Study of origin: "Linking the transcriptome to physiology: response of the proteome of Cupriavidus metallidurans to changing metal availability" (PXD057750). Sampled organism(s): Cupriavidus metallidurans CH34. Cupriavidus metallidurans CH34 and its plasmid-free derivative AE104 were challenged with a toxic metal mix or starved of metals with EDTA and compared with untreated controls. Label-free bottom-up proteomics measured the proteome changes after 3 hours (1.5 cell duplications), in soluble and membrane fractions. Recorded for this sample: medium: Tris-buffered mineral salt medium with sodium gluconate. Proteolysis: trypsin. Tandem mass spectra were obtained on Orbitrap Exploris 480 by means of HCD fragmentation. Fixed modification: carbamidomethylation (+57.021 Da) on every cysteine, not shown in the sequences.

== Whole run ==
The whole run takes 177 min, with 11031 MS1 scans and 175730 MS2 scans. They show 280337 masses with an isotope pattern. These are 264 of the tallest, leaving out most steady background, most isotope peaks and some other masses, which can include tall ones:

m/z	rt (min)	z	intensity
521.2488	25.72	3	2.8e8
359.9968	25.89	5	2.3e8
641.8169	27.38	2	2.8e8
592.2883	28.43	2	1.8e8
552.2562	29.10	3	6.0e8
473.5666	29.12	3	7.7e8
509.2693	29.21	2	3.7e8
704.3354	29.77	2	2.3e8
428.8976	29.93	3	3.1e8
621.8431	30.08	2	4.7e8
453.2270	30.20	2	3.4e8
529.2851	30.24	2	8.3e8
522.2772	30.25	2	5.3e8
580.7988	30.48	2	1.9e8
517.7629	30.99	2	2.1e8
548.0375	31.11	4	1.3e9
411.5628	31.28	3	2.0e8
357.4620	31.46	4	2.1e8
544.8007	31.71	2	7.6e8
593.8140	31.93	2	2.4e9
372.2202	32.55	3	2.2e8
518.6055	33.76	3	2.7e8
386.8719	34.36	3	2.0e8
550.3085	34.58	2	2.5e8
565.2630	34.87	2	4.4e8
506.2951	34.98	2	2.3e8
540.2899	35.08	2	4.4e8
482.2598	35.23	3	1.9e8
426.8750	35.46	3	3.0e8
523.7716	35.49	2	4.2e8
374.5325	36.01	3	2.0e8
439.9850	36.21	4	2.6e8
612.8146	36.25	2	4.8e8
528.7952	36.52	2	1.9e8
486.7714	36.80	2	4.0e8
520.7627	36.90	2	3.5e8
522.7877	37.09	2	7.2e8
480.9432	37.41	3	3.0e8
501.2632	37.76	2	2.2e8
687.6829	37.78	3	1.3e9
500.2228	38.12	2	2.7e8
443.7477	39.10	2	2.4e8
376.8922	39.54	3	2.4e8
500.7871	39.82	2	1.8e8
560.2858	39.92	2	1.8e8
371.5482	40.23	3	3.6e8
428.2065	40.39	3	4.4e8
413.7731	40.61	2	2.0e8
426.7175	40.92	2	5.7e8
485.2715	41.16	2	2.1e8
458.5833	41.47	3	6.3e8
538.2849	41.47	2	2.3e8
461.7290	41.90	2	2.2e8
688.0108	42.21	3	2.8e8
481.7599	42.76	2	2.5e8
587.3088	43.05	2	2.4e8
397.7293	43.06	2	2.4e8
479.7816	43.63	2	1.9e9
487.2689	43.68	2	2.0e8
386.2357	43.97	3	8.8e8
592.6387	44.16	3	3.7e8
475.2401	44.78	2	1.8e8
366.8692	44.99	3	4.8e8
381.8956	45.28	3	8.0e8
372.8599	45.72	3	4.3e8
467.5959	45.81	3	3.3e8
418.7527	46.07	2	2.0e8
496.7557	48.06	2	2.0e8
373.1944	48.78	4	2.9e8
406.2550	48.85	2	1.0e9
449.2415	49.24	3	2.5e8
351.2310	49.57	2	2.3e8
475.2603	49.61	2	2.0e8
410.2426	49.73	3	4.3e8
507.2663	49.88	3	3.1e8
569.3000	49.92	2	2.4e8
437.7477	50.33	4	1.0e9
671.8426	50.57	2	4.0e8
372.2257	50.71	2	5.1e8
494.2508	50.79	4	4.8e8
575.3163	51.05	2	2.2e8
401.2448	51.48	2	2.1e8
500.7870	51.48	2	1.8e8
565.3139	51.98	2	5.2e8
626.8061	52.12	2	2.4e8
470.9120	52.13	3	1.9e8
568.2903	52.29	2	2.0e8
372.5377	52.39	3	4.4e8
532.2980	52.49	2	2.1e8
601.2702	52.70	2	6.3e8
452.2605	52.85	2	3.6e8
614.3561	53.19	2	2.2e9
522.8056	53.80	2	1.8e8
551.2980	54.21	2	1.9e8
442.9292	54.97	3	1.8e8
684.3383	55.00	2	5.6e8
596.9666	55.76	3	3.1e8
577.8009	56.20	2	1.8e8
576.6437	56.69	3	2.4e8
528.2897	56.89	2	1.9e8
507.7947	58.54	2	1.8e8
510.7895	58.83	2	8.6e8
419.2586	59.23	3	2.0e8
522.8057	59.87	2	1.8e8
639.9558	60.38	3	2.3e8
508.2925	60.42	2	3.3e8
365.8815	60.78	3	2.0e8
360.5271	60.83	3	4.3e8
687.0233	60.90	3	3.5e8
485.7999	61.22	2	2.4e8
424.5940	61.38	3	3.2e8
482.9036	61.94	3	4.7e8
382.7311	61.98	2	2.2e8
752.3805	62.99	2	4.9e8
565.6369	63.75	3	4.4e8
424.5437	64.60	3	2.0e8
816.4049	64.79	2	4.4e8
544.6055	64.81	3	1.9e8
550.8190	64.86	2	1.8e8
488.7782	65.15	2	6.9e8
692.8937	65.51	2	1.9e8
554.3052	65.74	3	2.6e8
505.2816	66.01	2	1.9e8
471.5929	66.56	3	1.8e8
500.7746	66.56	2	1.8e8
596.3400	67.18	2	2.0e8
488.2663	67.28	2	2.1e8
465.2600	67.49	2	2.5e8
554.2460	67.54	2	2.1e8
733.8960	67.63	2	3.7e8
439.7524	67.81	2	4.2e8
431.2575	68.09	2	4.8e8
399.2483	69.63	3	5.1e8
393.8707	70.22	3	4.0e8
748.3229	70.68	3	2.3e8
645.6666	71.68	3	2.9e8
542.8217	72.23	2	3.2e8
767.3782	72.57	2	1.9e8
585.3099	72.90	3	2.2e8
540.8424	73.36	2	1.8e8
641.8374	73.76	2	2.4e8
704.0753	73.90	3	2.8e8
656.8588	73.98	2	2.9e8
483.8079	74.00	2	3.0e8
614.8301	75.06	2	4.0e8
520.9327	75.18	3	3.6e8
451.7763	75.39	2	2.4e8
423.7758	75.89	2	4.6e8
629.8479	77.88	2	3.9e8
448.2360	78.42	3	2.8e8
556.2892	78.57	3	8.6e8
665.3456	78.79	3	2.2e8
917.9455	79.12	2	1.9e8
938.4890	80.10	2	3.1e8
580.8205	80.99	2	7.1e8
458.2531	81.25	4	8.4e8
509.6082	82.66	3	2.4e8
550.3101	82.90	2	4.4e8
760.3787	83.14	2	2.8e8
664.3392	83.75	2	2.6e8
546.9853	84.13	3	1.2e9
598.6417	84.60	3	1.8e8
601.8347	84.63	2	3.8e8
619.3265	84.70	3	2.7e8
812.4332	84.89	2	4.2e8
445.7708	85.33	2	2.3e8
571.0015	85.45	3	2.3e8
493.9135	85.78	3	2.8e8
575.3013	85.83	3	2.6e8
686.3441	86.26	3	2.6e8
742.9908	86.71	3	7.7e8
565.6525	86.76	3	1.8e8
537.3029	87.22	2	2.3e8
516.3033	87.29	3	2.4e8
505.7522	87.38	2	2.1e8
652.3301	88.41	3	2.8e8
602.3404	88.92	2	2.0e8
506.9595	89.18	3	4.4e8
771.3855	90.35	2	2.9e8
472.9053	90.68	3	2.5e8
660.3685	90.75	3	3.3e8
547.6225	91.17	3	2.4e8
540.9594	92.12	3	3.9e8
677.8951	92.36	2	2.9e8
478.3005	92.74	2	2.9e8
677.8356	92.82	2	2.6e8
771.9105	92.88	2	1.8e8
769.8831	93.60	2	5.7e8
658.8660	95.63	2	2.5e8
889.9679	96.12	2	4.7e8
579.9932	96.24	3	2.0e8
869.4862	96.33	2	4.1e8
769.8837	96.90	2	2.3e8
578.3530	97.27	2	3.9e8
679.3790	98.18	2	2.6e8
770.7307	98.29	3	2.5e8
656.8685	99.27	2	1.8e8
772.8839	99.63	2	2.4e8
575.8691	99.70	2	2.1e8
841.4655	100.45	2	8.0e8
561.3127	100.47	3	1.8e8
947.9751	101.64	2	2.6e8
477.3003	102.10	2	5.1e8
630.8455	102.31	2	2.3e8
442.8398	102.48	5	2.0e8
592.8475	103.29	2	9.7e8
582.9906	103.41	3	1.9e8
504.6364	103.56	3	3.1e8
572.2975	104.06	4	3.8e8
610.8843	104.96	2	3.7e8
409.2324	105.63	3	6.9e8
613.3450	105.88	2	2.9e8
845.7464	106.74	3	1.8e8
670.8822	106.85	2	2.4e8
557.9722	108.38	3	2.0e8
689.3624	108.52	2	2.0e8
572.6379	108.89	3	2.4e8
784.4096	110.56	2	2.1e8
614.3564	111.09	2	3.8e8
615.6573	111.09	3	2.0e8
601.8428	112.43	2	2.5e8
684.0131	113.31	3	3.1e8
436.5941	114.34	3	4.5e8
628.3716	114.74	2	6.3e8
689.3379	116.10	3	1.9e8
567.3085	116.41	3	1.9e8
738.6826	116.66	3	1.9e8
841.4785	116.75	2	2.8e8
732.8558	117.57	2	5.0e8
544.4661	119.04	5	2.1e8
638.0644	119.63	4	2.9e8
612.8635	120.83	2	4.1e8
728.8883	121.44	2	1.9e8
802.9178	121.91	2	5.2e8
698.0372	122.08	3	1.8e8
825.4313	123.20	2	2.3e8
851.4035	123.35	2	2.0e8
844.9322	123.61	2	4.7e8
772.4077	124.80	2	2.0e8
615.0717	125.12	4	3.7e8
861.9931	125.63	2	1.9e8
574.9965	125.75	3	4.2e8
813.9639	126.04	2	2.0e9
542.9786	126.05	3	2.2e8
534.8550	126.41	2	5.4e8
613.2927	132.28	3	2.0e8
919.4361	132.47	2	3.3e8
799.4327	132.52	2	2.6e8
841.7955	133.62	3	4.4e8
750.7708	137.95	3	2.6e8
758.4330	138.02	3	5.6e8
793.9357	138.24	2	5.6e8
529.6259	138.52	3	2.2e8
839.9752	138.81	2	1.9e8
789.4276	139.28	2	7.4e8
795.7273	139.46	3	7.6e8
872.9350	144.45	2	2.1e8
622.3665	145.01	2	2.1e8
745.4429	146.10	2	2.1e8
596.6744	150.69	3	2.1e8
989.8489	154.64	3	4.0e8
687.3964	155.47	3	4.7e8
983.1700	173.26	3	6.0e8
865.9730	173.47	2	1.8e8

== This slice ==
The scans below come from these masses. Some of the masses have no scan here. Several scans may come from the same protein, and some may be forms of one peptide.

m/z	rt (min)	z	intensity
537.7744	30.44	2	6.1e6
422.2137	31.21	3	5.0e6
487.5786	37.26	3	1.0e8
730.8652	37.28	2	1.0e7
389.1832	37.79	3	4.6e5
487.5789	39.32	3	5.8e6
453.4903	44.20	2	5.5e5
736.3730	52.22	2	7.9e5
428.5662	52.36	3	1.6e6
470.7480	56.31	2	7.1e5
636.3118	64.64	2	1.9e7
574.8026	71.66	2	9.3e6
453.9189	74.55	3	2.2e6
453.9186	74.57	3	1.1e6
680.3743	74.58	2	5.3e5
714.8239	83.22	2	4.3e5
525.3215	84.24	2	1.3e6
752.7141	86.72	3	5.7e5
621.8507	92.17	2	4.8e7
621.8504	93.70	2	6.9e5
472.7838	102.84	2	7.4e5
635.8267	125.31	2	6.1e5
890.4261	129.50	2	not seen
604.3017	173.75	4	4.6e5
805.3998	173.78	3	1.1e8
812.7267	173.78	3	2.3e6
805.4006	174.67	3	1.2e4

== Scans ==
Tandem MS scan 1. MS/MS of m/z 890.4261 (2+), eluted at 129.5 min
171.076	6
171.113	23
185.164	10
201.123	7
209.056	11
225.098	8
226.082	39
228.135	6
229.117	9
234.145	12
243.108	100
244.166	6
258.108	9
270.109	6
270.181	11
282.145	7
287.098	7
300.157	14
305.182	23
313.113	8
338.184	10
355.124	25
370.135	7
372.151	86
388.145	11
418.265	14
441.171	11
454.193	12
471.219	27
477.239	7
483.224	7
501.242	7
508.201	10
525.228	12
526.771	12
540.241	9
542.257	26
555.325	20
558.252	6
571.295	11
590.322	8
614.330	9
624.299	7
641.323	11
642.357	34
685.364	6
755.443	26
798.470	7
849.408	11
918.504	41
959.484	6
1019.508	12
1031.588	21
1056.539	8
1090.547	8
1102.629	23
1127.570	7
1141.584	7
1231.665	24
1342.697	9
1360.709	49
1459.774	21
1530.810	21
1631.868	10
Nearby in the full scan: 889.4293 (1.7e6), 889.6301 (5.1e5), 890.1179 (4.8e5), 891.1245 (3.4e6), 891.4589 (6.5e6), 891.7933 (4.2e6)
Assignment: no peptide assigned

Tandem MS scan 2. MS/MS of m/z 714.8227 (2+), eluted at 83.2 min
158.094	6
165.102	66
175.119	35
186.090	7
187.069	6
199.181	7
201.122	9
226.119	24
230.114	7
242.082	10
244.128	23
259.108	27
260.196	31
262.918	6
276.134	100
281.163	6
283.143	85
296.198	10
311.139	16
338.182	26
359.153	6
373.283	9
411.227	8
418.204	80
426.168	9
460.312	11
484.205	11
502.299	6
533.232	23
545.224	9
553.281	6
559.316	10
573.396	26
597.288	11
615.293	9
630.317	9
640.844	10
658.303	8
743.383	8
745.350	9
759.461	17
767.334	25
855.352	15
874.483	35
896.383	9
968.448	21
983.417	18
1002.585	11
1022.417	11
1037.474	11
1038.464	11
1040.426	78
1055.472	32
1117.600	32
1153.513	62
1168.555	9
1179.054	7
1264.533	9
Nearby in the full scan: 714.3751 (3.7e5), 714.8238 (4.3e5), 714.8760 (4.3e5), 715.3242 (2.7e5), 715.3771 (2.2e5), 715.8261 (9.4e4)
Assignment: M[Oxidation]KGSESEMRAMR, speculative, 25%
Source protein: Cellulose synthase subunit C (bcsC, Q1LL45), if the peptide is right
Fragment ions:
276.134,b2
1153.513,y10
175.119,y1
259.108,b2-NH3
158.094,y1-NH3

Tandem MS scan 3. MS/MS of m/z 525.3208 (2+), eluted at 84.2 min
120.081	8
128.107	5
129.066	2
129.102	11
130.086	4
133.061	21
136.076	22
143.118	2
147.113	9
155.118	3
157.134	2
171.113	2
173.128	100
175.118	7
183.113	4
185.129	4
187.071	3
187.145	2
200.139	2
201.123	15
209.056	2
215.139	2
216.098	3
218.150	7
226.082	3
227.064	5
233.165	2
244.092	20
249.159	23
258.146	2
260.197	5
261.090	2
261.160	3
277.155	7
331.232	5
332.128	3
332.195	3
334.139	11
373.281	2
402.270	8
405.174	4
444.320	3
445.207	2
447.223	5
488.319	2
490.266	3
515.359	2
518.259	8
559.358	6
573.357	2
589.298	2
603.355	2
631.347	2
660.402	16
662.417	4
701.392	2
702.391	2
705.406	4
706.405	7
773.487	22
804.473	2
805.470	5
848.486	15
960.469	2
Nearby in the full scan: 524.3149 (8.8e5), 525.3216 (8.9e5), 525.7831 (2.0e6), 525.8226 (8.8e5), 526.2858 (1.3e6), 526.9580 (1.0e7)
Assignment: YIITAVTLR, firm, 99%
Source protein: UDP-N-acetylenolpyruvoylglucosamine reductase (murB, Q1LJA3)
Fragment ions:
249.159,a2
773.487,y7
136.076,imm. Y
660.402,y6
277.155,b2
175.118,y1
559.358,y5
488.319,y4
Another precursor seems to contribute: TVGEFIALAK [z=2] - y1 147.113, b2 201.123, y2 218.150, b3 258.146, y3 331.232, y4 402.270, y5 515.359, y8 848.486

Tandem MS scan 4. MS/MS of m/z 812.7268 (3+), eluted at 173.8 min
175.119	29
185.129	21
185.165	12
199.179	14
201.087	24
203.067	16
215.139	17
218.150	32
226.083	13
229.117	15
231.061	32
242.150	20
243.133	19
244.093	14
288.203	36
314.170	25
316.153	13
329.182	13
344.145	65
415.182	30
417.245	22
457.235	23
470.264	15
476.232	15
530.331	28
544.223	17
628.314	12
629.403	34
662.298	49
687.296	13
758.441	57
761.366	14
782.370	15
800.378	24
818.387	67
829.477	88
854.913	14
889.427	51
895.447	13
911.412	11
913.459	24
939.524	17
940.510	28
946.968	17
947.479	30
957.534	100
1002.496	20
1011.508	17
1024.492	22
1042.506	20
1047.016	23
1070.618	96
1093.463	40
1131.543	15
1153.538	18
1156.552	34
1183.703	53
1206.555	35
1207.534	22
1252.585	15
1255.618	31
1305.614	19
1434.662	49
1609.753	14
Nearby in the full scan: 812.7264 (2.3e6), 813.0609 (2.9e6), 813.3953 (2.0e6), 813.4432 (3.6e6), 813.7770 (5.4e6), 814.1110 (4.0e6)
Assignment: DDLAELAVDELVELAGVGEEEAK and a sodium ion in place of a proton (+21.982 Da), position not fixed by the fragments, good, 90%
Source protein: Transcription termination/antitermination protein NusA (nusA, Q1LLR5)
Fragment ions:
818.387,y8
344.145,b3
889.427,y9
1434.662,b13
662.298,y6
1093.463,b10
1206.555,b11
231.061,b2
218.150,y2
415.182,b4
314.170,int(LAE)
800.378,y8-H2O
1047.016,y20^2
1002.496,y10
242.150,int(LAG)
1305.614,b12
544.223,b5
946.968,y18^2
1011.508,y19^2
203.067,a2
476.232,y4
1131.543,y11
854.913,y16^2
1609.753,y15
761.366,y7
316.153,a3
329.182,y3-H2O

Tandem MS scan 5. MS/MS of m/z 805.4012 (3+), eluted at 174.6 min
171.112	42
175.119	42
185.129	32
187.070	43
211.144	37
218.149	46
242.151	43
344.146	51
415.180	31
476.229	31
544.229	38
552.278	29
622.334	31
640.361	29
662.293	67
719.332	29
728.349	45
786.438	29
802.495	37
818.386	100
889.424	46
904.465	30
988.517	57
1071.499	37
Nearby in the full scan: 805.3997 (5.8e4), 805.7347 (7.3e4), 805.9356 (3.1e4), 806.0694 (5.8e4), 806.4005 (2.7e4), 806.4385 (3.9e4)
Compared with scan 4, this peptide measures about 21.98 Da lighter. The peaks in common include scan 4's b3, b4, b5, y2, y4, y6, y8 and y9. Moved by the same mass: that scan's b10 to 1071.499.
Assignment: DDLAELAVDELVELAGVGEEEAK, good, 90%
Source protein: Transcription termination/antitermination protein NusA (nusA, Q1LLR5)
Fragment ions:
818.386,y8
662.293,y6
344.146,b3
889.424,y9
218.149,y2
728.349,b7
242.151,int(LAG)
187.070,int(GE)
171.112,int(AV)
544.229,b5
1071.499,b10
185.129,int(LA)
476.229,y4
415.180,b4

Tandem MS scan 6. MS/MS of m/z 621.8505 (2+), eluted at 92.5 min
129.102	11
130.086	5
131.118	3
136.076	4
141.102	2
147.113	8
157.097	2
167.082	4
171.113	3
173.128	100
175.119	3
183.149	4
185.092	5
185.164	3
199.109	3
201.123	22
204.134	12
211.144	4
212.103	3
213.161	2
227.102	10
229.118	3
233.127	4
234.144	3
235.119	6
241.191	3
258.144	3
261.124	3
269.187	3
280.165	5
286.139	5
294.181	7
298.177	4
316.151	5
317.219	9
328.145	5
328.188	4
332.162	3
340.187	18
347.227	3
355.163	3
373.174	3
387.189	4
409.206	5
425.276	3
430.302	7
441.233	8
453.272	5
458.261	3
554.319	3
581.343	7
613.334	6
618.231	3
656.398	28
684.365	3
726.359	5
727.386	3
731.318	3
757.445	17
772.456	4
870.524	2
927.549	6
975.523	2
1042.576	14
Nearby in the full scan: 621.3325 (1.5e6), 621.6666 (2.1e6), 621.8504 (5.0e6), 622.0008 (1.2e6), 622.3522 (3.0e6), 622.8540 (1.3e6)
Assignment: SLDGLTPELIGK, firm, 99%
Source protein: Transcription termination/antitermination protein NusA (nusA, Q1LLR5)
Fragment ions:
173.128,a2
656.398,y6
201.123,b2
340.187,int(PEL)
757.445,y7
1042.576,y10
204.134,y2
129.102,y1-H2O
227.102,int(PE)
317.219,y3
147.113,y1
441.233,int(LTPE)
430.302,y4
927.549,y9
613.334,precursor-NH3^2
130.086,y1-NH3
316.151,b3
286.139,int(LDG)
453.272,int(PELI)
387.189,int(DGLT)
355.163,b4-H2O
229.118,int(LD)
199.109,int(TP)
171.113,int(GL)
373.174,b4
870.524,y8

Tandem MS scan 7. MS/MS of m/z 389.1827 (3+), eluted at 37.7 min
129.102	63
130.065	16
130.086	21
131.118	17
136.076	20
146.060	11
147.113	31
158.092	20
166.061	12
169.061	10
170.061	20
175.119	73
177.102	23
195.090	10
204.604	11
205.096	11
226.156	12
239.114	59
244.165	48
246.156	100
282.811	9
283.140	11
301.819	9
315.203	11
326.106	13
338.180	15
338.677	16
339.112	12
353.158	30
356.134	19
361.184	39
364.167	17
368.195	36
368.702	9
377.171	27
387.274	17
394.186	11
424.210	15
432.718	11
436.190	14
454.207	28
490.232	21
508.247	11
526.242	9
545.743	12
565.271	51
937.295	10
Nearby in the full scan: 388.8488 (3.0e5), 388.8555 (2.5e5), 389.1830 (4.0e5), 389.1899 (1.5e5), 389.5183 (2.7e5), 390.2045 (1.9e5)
Assignment: THNTFGFDAR, firm, 99%
Source protein: UDP-N-acetylenolpyruvoylglucosamine reductase (murB, Q1LJA3)
Fragment ions:
246.156,y2
175.119,y1
239.114,b2
565.271,y5
361.184,y3
353.158,b3
454.207,b4
177.102,int(FG-CO)
490.232,y4-H2O
158.092,y1-NH3
436.190,b4-H2O
394.186,b7-H2O^2
283.140,y5^2
205.096,int(FG)
508.247,y4

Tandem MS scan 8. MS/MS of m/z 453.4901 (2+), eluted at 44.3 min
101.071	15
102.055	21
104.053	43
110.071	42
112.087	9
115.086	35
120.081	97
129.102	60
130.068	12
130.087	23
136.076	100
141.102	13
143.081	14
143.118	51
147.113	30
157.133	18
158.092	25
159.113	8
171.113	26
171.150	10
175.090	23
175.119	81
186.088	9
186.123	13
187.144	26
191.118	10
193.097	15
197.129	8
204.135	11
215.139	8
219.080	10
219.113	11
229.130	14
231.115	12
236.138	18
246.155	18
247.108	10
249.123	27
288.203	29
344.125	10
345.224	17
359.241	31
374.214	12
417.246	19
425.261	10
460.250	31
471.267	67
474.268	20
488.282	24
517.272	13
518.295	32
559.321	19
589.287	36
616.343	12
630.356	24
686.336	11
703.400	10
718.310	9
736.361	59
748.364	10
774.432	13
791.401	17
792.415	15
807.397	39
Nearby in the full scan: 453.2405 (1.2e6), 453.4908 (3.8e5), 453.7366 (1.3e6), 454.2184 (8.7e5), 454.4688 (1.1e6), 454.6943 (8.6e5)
Assignment: none found

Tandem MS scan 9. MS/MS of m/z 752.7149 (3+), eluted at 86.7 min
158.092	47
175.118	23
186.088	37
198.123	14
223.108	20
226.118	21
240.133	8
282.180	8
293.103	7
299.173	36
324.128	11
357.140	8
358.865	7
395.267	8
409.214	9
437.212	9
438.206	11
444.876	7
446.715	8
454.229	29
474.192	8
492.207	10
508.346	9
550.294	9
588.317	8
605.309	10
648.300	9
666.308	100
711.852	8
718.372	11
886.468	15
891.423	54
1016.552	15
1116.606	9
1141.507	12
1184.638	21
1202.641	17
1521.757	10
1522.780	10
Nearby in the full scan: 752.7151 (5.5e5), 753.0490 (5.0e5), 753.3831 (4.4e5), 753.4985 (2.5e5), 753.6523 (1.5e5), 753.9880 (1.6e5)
Assignment: NALLADHPALVSYPQPDGSYK, good, 90%
Source protein: UDP-N-acetylenolpyruvoylglucosamine reductase (murB, Q1LJA3)
Fragment ions:
666.308,y6
891.423,y8
158.092,a2
186.088,b2
299.173,b3
454.229,y4
1184.638,b12-H2O
226.118,int(PQ)
1202.641,b12
1016.552,b10
198.123,int(PQ-CO)
1141.507,y10
324.128,int(ADH)
1521.757,y14
648.300,y6-H2O
437.212,y8-H2O^2
282.180,int(PAL)
357.140,int(PDGS)

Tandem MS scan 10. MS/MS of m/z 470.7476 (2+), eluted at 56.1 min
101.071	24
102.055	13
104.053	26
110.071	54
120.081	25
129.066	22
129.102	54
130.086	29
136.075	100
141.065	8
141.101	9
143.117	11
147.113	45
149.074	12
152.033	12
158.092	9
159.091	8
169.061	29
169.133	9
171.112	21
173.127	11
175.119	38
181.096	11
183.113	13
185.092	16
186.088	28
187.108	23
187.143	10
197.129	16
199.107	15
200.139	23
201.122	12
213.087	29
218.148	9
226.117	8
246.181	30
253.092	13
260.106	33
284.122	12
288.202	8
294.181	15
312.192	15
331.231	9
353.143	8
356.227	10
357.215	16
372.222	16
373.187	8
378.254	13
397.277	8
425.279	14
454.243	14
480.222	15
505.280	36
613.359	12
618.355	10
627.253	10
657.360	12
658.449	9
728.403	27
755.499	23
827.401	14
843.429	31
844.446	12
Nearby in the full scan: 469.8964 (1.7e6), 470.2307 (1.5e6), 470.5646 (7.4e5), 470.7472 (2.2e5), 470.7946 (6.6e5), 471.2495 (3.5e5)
Assignment: IGNAGSFFK, good, 90%
Source protein: UDP-N-acetylenolpyruvoylglucosamine reductase (murB, Q1LJA3)
Fragment ions:
129.102,y1-H2O
147.113,y1
130.086,y1-NH3
120.081,imm. F
171.112,b2
294.181,y2
827.401,y8
143.117,a2

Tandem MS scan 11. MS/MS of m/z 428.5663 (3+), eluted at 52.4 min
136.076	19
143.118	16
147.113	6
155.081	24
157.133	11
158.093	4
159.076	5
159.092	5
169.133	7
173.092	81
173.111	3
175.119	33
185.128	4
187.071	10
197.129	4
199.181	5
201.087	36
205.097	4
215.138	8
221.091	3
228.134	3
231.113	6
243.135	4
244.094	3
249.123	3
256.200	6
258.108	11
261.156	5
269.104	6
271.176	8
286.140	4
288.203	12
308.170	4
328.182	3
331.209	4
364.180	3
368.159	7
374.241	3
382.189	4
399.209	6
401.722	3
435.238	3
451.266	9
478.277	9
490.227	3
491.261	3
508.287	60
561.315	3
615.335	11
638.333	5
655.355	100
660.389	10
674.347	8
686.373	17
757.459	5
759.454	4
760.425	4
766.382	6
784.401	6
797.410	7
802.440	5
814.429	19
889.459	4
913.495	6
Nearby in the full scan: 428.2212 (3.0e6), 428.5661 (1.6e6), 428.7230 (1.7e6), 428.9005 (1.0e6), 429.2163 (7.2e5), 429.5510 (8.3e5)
Assignment: IADAVQAHFGVR, firm, 99%
Source protein: UDP-N-acetylenolpyruvoylglucosamine reductase (murB, Q1LJA3)
Fragment ions:
175.119,y1
814.429,y7
686.373,y6
157.133,a2
615.335,y5
478.277,y4
797.410,y7-NH3
399.209,y7-NH3^2
913.495,y8
185.128,b2
158.093,y1-NH3
331.209,y3
308.170,y5^2

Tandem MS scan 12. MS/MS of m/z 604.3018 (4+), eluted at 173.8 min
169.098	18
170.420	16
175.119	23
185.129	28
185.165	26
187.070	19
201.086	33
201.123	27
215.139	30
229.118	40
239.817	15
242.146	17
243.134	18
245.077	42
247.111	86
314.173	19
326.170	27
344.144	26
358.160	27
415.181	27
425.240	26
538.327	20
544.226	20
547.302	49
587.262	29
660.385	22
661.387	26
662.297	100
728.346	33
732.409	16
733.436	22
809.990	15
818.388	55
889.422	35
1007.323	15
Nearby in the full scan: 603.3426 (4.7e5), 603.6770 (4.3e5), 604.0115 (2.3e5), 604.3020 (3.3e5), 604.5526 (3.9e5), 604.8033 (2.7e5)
The same neutral mass as scan 5, at another charge. The peaks in common include scan 5's b3, b4, b5, b7, y6, y8 and y9.
Assignment: DDLAELAVDELVELAGVGEEEAK, good, 90%
Source protein: Transcription termination/antitermination protein NusA (nusA, Q1LLR5)
Fragment ions:
662.297,y6
818.388,y8
889.422,y9
728.346,b7
587.262,y5-H2O
358.160,int(DEL)
415.181,b4
201.123,y2-NH3
344.144,b3
544.226,b5
314.173,int(LAE)

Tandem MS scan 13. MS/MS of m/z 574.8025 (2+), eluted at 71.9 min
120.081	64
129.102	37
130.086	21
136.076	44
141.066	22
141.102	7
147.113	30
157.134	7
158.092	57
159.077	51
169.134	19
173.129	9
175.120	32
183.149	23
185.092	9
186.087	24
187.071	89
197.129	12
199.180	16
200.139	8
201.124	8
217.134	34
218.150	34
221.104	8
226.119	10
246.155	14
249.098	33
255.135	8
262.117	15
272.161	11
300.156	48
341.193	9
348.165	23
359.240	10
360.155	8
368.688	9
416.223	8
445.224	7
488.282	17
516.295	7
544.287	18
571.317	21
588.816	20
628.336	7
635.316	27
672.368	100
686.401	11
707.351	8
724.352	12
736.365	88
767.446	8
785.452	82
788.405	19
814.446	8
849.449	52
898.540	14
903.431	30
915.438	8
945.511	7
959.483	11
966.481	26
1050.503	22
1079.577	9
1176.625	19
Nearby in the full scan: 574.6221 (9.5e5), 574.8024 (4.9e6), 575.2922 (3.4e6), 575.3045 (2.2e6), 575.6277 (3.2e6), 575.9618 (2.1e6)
Assignment: DALLTM[Oxidation]ELAR, firm, 99%
Source protein: Transcription termination/antitermination protein NusA (nusA, Q1LLR5)
Fragment ions:
672.368,y6-CH4SO
187.071,b2
736.365,y6
785.452,y7-CH4SO
158.092,y1-NH3
849.449,y7
159.077,a2
300.156,b3
175.120,y1
635.316,y5
571.317,y5-CH4SO
488.282,y4
246.155,y2
898.540,y8-CH4SO
272.161,a3
359.240,y3
368.688,y6^2
416.223,y7-H2O^2
945.511,y8-NH3

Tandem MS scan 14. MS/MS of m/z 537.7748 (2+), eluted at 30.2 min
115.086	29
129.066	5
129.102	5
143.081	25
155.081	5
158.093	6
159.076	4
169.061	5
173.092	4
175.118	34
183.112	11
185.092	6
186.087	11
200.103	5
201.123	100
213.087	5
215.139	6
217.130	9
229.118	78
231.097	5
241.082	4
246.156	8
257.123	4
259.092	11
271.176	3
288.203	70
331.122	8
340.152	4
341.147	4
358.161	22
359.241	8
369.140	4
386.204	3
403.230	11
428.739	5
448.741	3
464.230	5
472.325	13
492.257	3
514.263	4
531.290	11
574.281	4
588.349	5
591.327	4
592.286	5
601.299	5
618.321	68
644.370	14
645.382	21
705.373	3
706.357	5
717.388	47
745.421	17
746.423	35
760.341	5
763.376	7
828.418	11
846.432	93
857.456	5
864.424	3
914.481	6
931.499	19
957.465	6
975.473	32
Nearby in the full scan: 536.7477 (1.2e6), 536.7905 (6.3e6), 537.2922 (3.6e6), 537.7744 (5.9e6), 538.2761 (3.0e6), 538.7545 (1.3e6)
Assignment: VEEVSQDLR, firm, 99%
Source protein: Transcription termination/antitermination protein NusA (nusA, Q1LLR5)
Fragment ions:
201.123,a2
846.432,y7
229.118,b2
288.203,y2
618.321,y5
717.388,y6
175.118,y1
975.473,y8
358.161,b3
828.418,y7-H2O
531.290,y4
259.092,int(EE)
403.230,y3
331.122,int(SQD)
957.465,y8-H2O
158.093,y1-NH3
231.097,int(EE-CO)
601.299,y5-NH3
514.263,y4-NH3
241.082,int(EE-H2O)
340.152,b3-H2O
271.176,y2-NH3
386.204,y3-NH3

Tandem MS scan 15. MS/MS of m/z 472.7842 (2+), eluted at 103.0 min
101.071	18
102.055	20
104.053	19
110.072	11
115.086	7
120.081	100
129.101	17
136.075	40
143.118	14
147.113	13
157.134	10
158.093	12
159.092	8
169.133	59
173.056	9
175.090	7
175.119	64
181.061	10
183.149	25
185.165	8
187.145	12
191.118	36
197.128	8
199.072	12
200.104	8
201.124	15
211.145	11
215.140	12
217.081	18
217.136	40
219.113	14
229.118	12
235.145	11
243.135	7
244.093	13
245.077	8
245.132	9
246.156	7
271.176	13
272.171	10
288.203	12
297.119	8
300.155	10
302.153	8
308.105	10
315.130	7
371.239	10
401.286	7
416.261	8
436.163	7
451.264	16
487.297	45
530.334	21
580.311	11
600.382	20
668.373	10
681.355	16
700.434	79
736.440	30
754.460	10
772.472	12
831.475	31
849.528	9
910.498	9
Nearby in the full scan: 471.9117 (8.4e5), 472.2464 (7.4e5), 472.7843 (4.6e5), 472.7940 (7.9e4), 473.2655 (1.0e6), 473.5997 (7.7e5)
Assignment: LMGLIEIR, good, 90%
Source protein: Cellulose synthase subunit C (bcsC, Q1LL45)
Fragment ions:
700.434,y6
175.119,y1
217.136,a2
831.475,y7
530.334,y4
102.055,imm. E
104.053,imm. M
271.176,y2-NH3
288.203,y2
158.093,y1-NH3
245.132,b2
302.153,b3

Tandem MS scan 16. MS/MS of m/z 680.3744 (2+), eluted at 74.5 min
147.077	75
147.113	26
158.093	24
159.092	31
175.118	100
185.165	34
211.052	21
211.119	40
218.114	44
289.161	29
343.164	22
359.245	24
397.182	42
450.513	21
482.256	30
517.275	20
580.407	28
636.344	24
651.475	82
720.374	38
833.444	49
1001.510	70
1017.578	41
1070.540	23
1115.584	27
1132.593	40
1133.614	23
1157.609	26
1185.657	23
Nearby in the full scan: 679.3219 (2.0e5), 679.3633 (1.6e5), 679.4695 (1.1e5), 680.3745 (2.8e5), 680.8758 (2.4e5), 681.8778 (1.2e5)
Assignment: ARDALLTMELAR, firm, 99%
Source protein: Transcription termination/antitermination protein NusA (nusA, Q1LLR5)
Fragment ions:
175.118,y1
1001.510,b9
833.444,y7
397.182,b4-NH3
1017.578,y9
211.119,b2-NH3
1132.593,y10
720.374,y6
1115.584,y10-NH3
158.093,y1-NH3
359.245,y3
636.344,y11-NH3^2

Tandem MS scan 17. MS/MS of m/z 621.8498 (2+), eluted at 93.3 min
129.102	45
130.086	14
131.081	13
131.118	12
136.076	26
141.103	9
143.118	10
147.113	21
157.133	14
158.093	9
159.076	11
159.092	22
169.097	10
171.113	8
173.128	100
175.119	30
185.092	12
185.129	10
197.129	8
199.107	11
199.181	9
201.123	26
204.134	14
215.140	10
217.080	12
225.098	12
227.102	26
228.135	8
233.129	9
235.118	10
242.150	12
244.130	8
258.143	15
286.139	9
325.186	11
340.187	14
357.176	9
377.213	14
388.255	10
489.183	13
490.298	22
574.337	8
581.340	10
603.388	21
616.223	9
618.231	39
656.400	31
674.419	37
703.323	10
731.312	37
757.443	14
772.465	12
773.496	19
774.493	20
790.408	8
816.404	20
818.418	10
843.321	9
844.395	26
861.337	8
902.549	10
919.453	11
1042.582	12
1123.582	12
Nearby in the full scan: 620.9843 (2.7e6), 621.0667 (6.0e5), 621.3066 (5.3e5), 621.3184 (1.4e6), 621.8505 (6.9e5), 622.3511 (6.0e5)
The same precursor as scan 6. Recurring here: that scan's b2, y1, y2, y6, y7 and y10.
Assignment: SLDGLTPELIGK, good, 90%
Source protein: Transcription termination/antitermination protein NusA (nusA, Q1LLR5)
Fragment ions:
173.128,a2
129.102,y1-H2O
656.400,y6
201.123,b2
147.113,y1
130.086,y1-NH3
757.443,y7
340.187,int(PEL)
204.134,y2
1042.582,y10
286.139,int(LDG)
Another precursor seems to contribute: RGCDELLVESEWLQK [z=3] - y3 388.255, y4 574.337, b5 618.231, b6 731.312, y6 790.408, b7 844.395, y7 919.453

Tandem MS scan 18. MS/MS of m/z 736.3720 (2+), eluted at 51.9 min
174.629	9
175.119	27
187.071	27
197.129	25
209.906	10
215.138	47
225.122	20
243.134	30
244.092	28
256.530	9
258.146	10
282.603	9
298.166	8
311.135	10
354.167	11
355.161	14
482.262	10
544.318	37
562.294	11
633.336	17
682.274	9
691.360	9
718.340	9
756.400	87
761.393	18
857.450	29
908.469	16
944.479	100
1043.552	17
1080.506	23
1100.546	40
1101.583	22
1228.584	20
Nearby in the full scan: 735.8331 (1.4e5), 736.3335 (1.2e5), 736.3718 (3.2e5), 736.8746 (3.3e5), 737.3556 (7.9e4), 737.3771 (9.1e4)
Assignment: ELEGVSTPDAAQVR, firm, 99%
Source protein: UDP-N-acetylenolpyruvoylglucosamine reductase (murB, Q1LJA3)
Fragment ions:
944.479,y9
756.400,y7
215.138,a2
544.318,y5
243.134,b2
857.450,y8
175.119,y1
187.071,int(EG)
225.122,b2-H2O
1043.552,y10
355.161,int(PDAA)
354.167,b3-H2O

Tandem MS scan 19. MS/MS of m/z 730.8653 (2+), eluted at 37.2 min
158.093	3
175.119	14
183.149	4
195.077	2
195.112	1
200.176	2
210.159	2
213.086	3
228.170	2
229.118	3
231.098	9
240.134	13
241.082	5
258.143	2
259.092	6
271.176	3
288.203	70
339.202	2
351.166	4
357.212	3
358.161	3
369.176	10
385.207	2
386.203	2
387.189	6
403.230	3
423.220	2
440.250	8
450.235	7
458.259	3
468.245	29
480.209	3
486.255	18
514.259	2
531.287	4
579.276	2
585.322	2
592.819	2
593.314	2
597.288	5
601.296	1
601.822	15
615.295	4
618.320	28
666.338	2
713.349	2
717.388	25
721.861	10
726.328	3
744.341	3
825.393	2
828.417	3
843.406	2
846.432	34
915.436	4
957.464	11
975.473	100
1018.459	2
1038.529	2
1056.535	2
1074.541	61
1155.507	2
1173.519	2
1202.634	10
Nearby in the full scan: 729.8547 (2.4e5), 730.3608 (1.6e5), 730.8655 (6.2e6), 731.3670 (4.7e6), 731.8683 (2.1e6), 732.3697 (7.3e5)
Compared with scan 14, the neutral mass is about 386.18 Da heavier. Recurring here: that scan's y1, y2, y3, y4, y5, y6, y7 and y8. Moved by the same mass: scan 14's b2 to 615.295 (b5 here), b3 to 744.341 (b6 here).
Assignment: EEKVEEVSQDLR, firm, 99%
Source protein: Transcription termination/antitermination protein NusA (nusA, Q1LLR5)
Fragment ions:
975.473,y8
288.203,y2
1074.541,y9
846.432,y7
468.245,b4-H2O
618.320,y5
717.388,y6
486.255,b4
601.822,y10^2
175.119,y1
240.134,int(EK-H2O)
957.464,y8-H2O
721.861,precursor-H2O^2
369.176,b3-H2O
1202.634,y10
231.098,a2
387.189,b3
259.092,b2
241.082,b2-H2O
597.288,b5-H2O
615.295,b5
531.287,y4
357.212,int(EKV)
828.417,y7-H2O
458.259,a4
726.328,b6-H2O
358.161,int(VEE)
158.093,y1-NH3
403.230,y3
271.176,y2-NH3
744.341,b6
229.118,int(VE)
228.170,int(KV)
258.143,int(EK)
825.393,b7-H2O
1173.519,b10
666.338,y11^2
386.203,y3-NH3
339.202,int(EKV-H2O)
514.259,y4-NH3
1155.507,b10-H2O
1056.535,y9-H2O
593.314,y10-NH3^2
200.176,int(KV-CO)
843.406,b7
592.819,y10-H2O^2
601.296,y5-NH3

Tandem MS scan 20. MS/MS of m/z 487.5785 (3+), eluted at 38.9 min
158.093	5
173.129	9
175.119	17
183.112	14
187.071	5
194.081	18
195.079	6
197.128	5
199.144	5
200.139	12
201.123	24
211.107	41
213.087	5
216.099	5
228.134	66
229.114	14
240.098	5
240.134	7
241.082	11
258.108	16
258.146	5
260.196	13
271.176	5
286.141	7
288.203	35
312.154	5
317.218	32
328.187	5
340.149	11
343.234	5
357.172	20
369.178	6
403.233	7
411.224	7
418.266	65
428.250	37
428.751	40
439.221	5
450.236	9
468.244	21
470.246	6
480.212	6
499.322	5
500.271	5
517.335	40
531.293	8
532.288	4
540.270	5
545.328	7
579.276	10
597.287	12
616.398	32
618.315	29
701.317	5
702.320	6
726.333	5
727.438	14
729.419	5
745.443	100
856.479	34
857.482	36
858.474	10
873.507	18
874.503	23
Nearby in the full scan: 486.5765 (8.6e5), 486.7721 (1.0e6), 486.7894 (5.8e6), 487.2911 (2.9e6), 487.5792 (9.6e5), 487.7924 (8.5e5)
The same neutral mass as scan 19, in a different charge state, but 2 min later. Recurring here: that scan's y1, y2, y3, y4 and y5.
Assignment: EEKVEEVSQDLR, good, 90%
Source protein: Transcription termination/antitermination protein NusA (nusA, Q1LLR5)
Fragment ions:
288.203,y2
618.315,y5
468.244,b4-H2O
175.119,y1
597.287,b5-H2O
241.082,b2-H2O
531.293,y4
403.233,y3
369.178,b3-H2O
158.093,y1-NH3
726.333,b6-H2O
271.176,y2-NH3

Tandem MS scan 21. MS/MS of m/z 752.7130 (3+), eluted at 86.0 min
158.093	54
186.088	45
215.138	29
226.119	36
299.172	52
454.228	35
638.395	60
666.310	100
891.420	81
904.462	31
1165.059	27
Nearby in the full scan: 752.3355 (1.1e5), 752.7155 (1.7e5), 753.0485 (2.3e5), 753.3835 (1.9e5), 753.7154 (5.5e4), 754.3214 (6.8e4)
The same precursor as scan 9. Shared peaks include that scan's b2, b3, y4, y6 and y8.
Assignment: NALLADHPALVSYPQPDGSYK, good, 90%
Source protein: UDP-N-acetylenolpyruvoylglucosamine reductase (murB, Q1LJA3)
Fragment ions:
666.310,y6
891.420,y8
158.093,a2
299.172,b3
186.088,b2
226.119,int(PQ)
454.228,y4

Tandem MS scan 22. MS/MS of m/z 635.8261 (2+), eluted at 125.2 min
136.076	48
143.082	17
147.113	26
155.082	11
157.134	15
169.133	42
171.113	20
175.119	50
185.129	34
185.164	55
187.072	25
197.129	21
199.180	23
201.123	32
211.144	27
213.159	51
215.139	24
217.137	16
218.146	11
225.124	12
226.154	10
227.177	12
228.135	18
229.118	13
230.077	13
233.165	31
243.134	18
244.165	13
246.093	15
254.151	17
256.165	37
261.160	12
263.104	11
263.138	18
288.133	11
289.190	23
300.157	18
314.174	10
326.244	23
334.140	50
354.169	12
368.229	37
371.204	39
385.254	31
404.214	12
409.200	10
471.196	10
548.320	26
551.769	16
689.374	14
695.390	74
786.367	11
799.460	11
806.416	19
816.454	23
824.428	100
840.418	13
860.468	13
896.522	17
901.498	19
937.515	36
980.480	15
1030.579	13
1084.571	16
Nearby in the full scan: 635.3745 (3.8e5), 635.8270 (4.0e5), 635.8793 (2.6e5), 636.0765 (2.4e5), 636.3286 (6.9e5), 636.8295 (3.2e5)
Assignment: ADFLEFYPLR, firm, 99%
Source protein: UDP-N-acetylenolpyruvoylglucosamine reductase (murB, Q1LJA3)
Fragment ions:
824.428,y6
695.390,y5
175.119,y1
334.140,b3
136.076,imm. Y
368.229,y3-NH3
937.515,y7
385.254,y3
548.320,y4
187.072,b2
806.416,y6-H2O
1084.571,y8

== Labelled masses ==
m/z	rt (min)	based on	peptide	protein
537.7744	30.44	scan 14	VEEVSQDLR	nusA
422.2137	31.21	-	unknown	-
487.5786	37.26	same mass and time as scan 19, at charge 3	EEKVEEVSQDLR	nusA
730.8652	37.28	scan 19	EEKVEEVSQDLR	nusA
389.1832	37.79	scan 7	THNTFGFDAR	murB
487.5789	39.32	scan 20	EEKVEEVSQDLR	nusA
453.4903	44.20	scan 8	unknown	-
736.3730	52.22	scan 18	ELEGVSTPDAAQVR	murB
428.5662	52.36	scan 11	IADAVQAHFGVR	murB
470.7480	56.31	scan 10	IGNAGSFFK	murB
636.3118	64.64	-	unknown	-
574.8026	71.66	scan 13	DALLTM[Oxidation]ELAR	nusA
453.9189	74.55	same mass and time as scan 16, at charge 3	ARDALLTMELAR	nusA
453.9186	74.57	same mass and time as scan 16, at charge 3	ARDALLTMELAR	nusA
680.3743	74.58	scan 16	ARDALLTMELAR	nusA
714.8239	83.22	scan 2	M[Oxidation]KGSESEMRAMR (only a guess)	bcsC, if the peptide is right
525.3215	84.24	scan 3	YIITAVTLR	murB
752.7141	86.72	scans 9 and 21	NALLADHPALVSYPQPDGSYK	murB
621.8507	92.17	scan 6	SLDGLTPELIGK	nusA
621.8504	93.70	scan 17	SLDGLTPELIGK	nusA
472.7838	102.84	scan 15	LMGLIEIR	bcsC
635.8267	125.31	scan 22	ADFLEFYPLR	murB
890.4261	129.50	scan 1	unknown	-
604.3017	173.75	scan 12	DDLAELAVDELVELAGVGEEEAK	nusA
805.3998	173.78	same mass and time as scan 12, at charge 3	DDLAELAVDELVELAGVGEEEAK	nusA
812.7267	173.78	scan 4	DDLAELAVDELVELAGVGEEEAK and a sodium ion in place of a proton (+21.982 Da), position not fixed by the fragments	nusA
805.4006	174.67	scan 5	DDLAELAVDELVELAGVGEEEAK	nusA

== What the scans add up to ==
- Scans 3, 7, 9, 10, 11, 18, 21 and 22: 7 peptides of UDP-N-acetylenolpyruvoylglucosamine reductase (murB, Q1LJA3). These scans cover residues 2-21, 176-184, 201-214, 231-239, 249-269 and 317-328 of its 336 residues.
- Scans 4, 5, 6, 12, 13, 14, 16, 17, 19 and 20: 6 peptides of Transcription termination/antitermination protein NusA (nusA, Q1LLR5). These scans cover residues 412-447 and 457-479 of its 491 residues.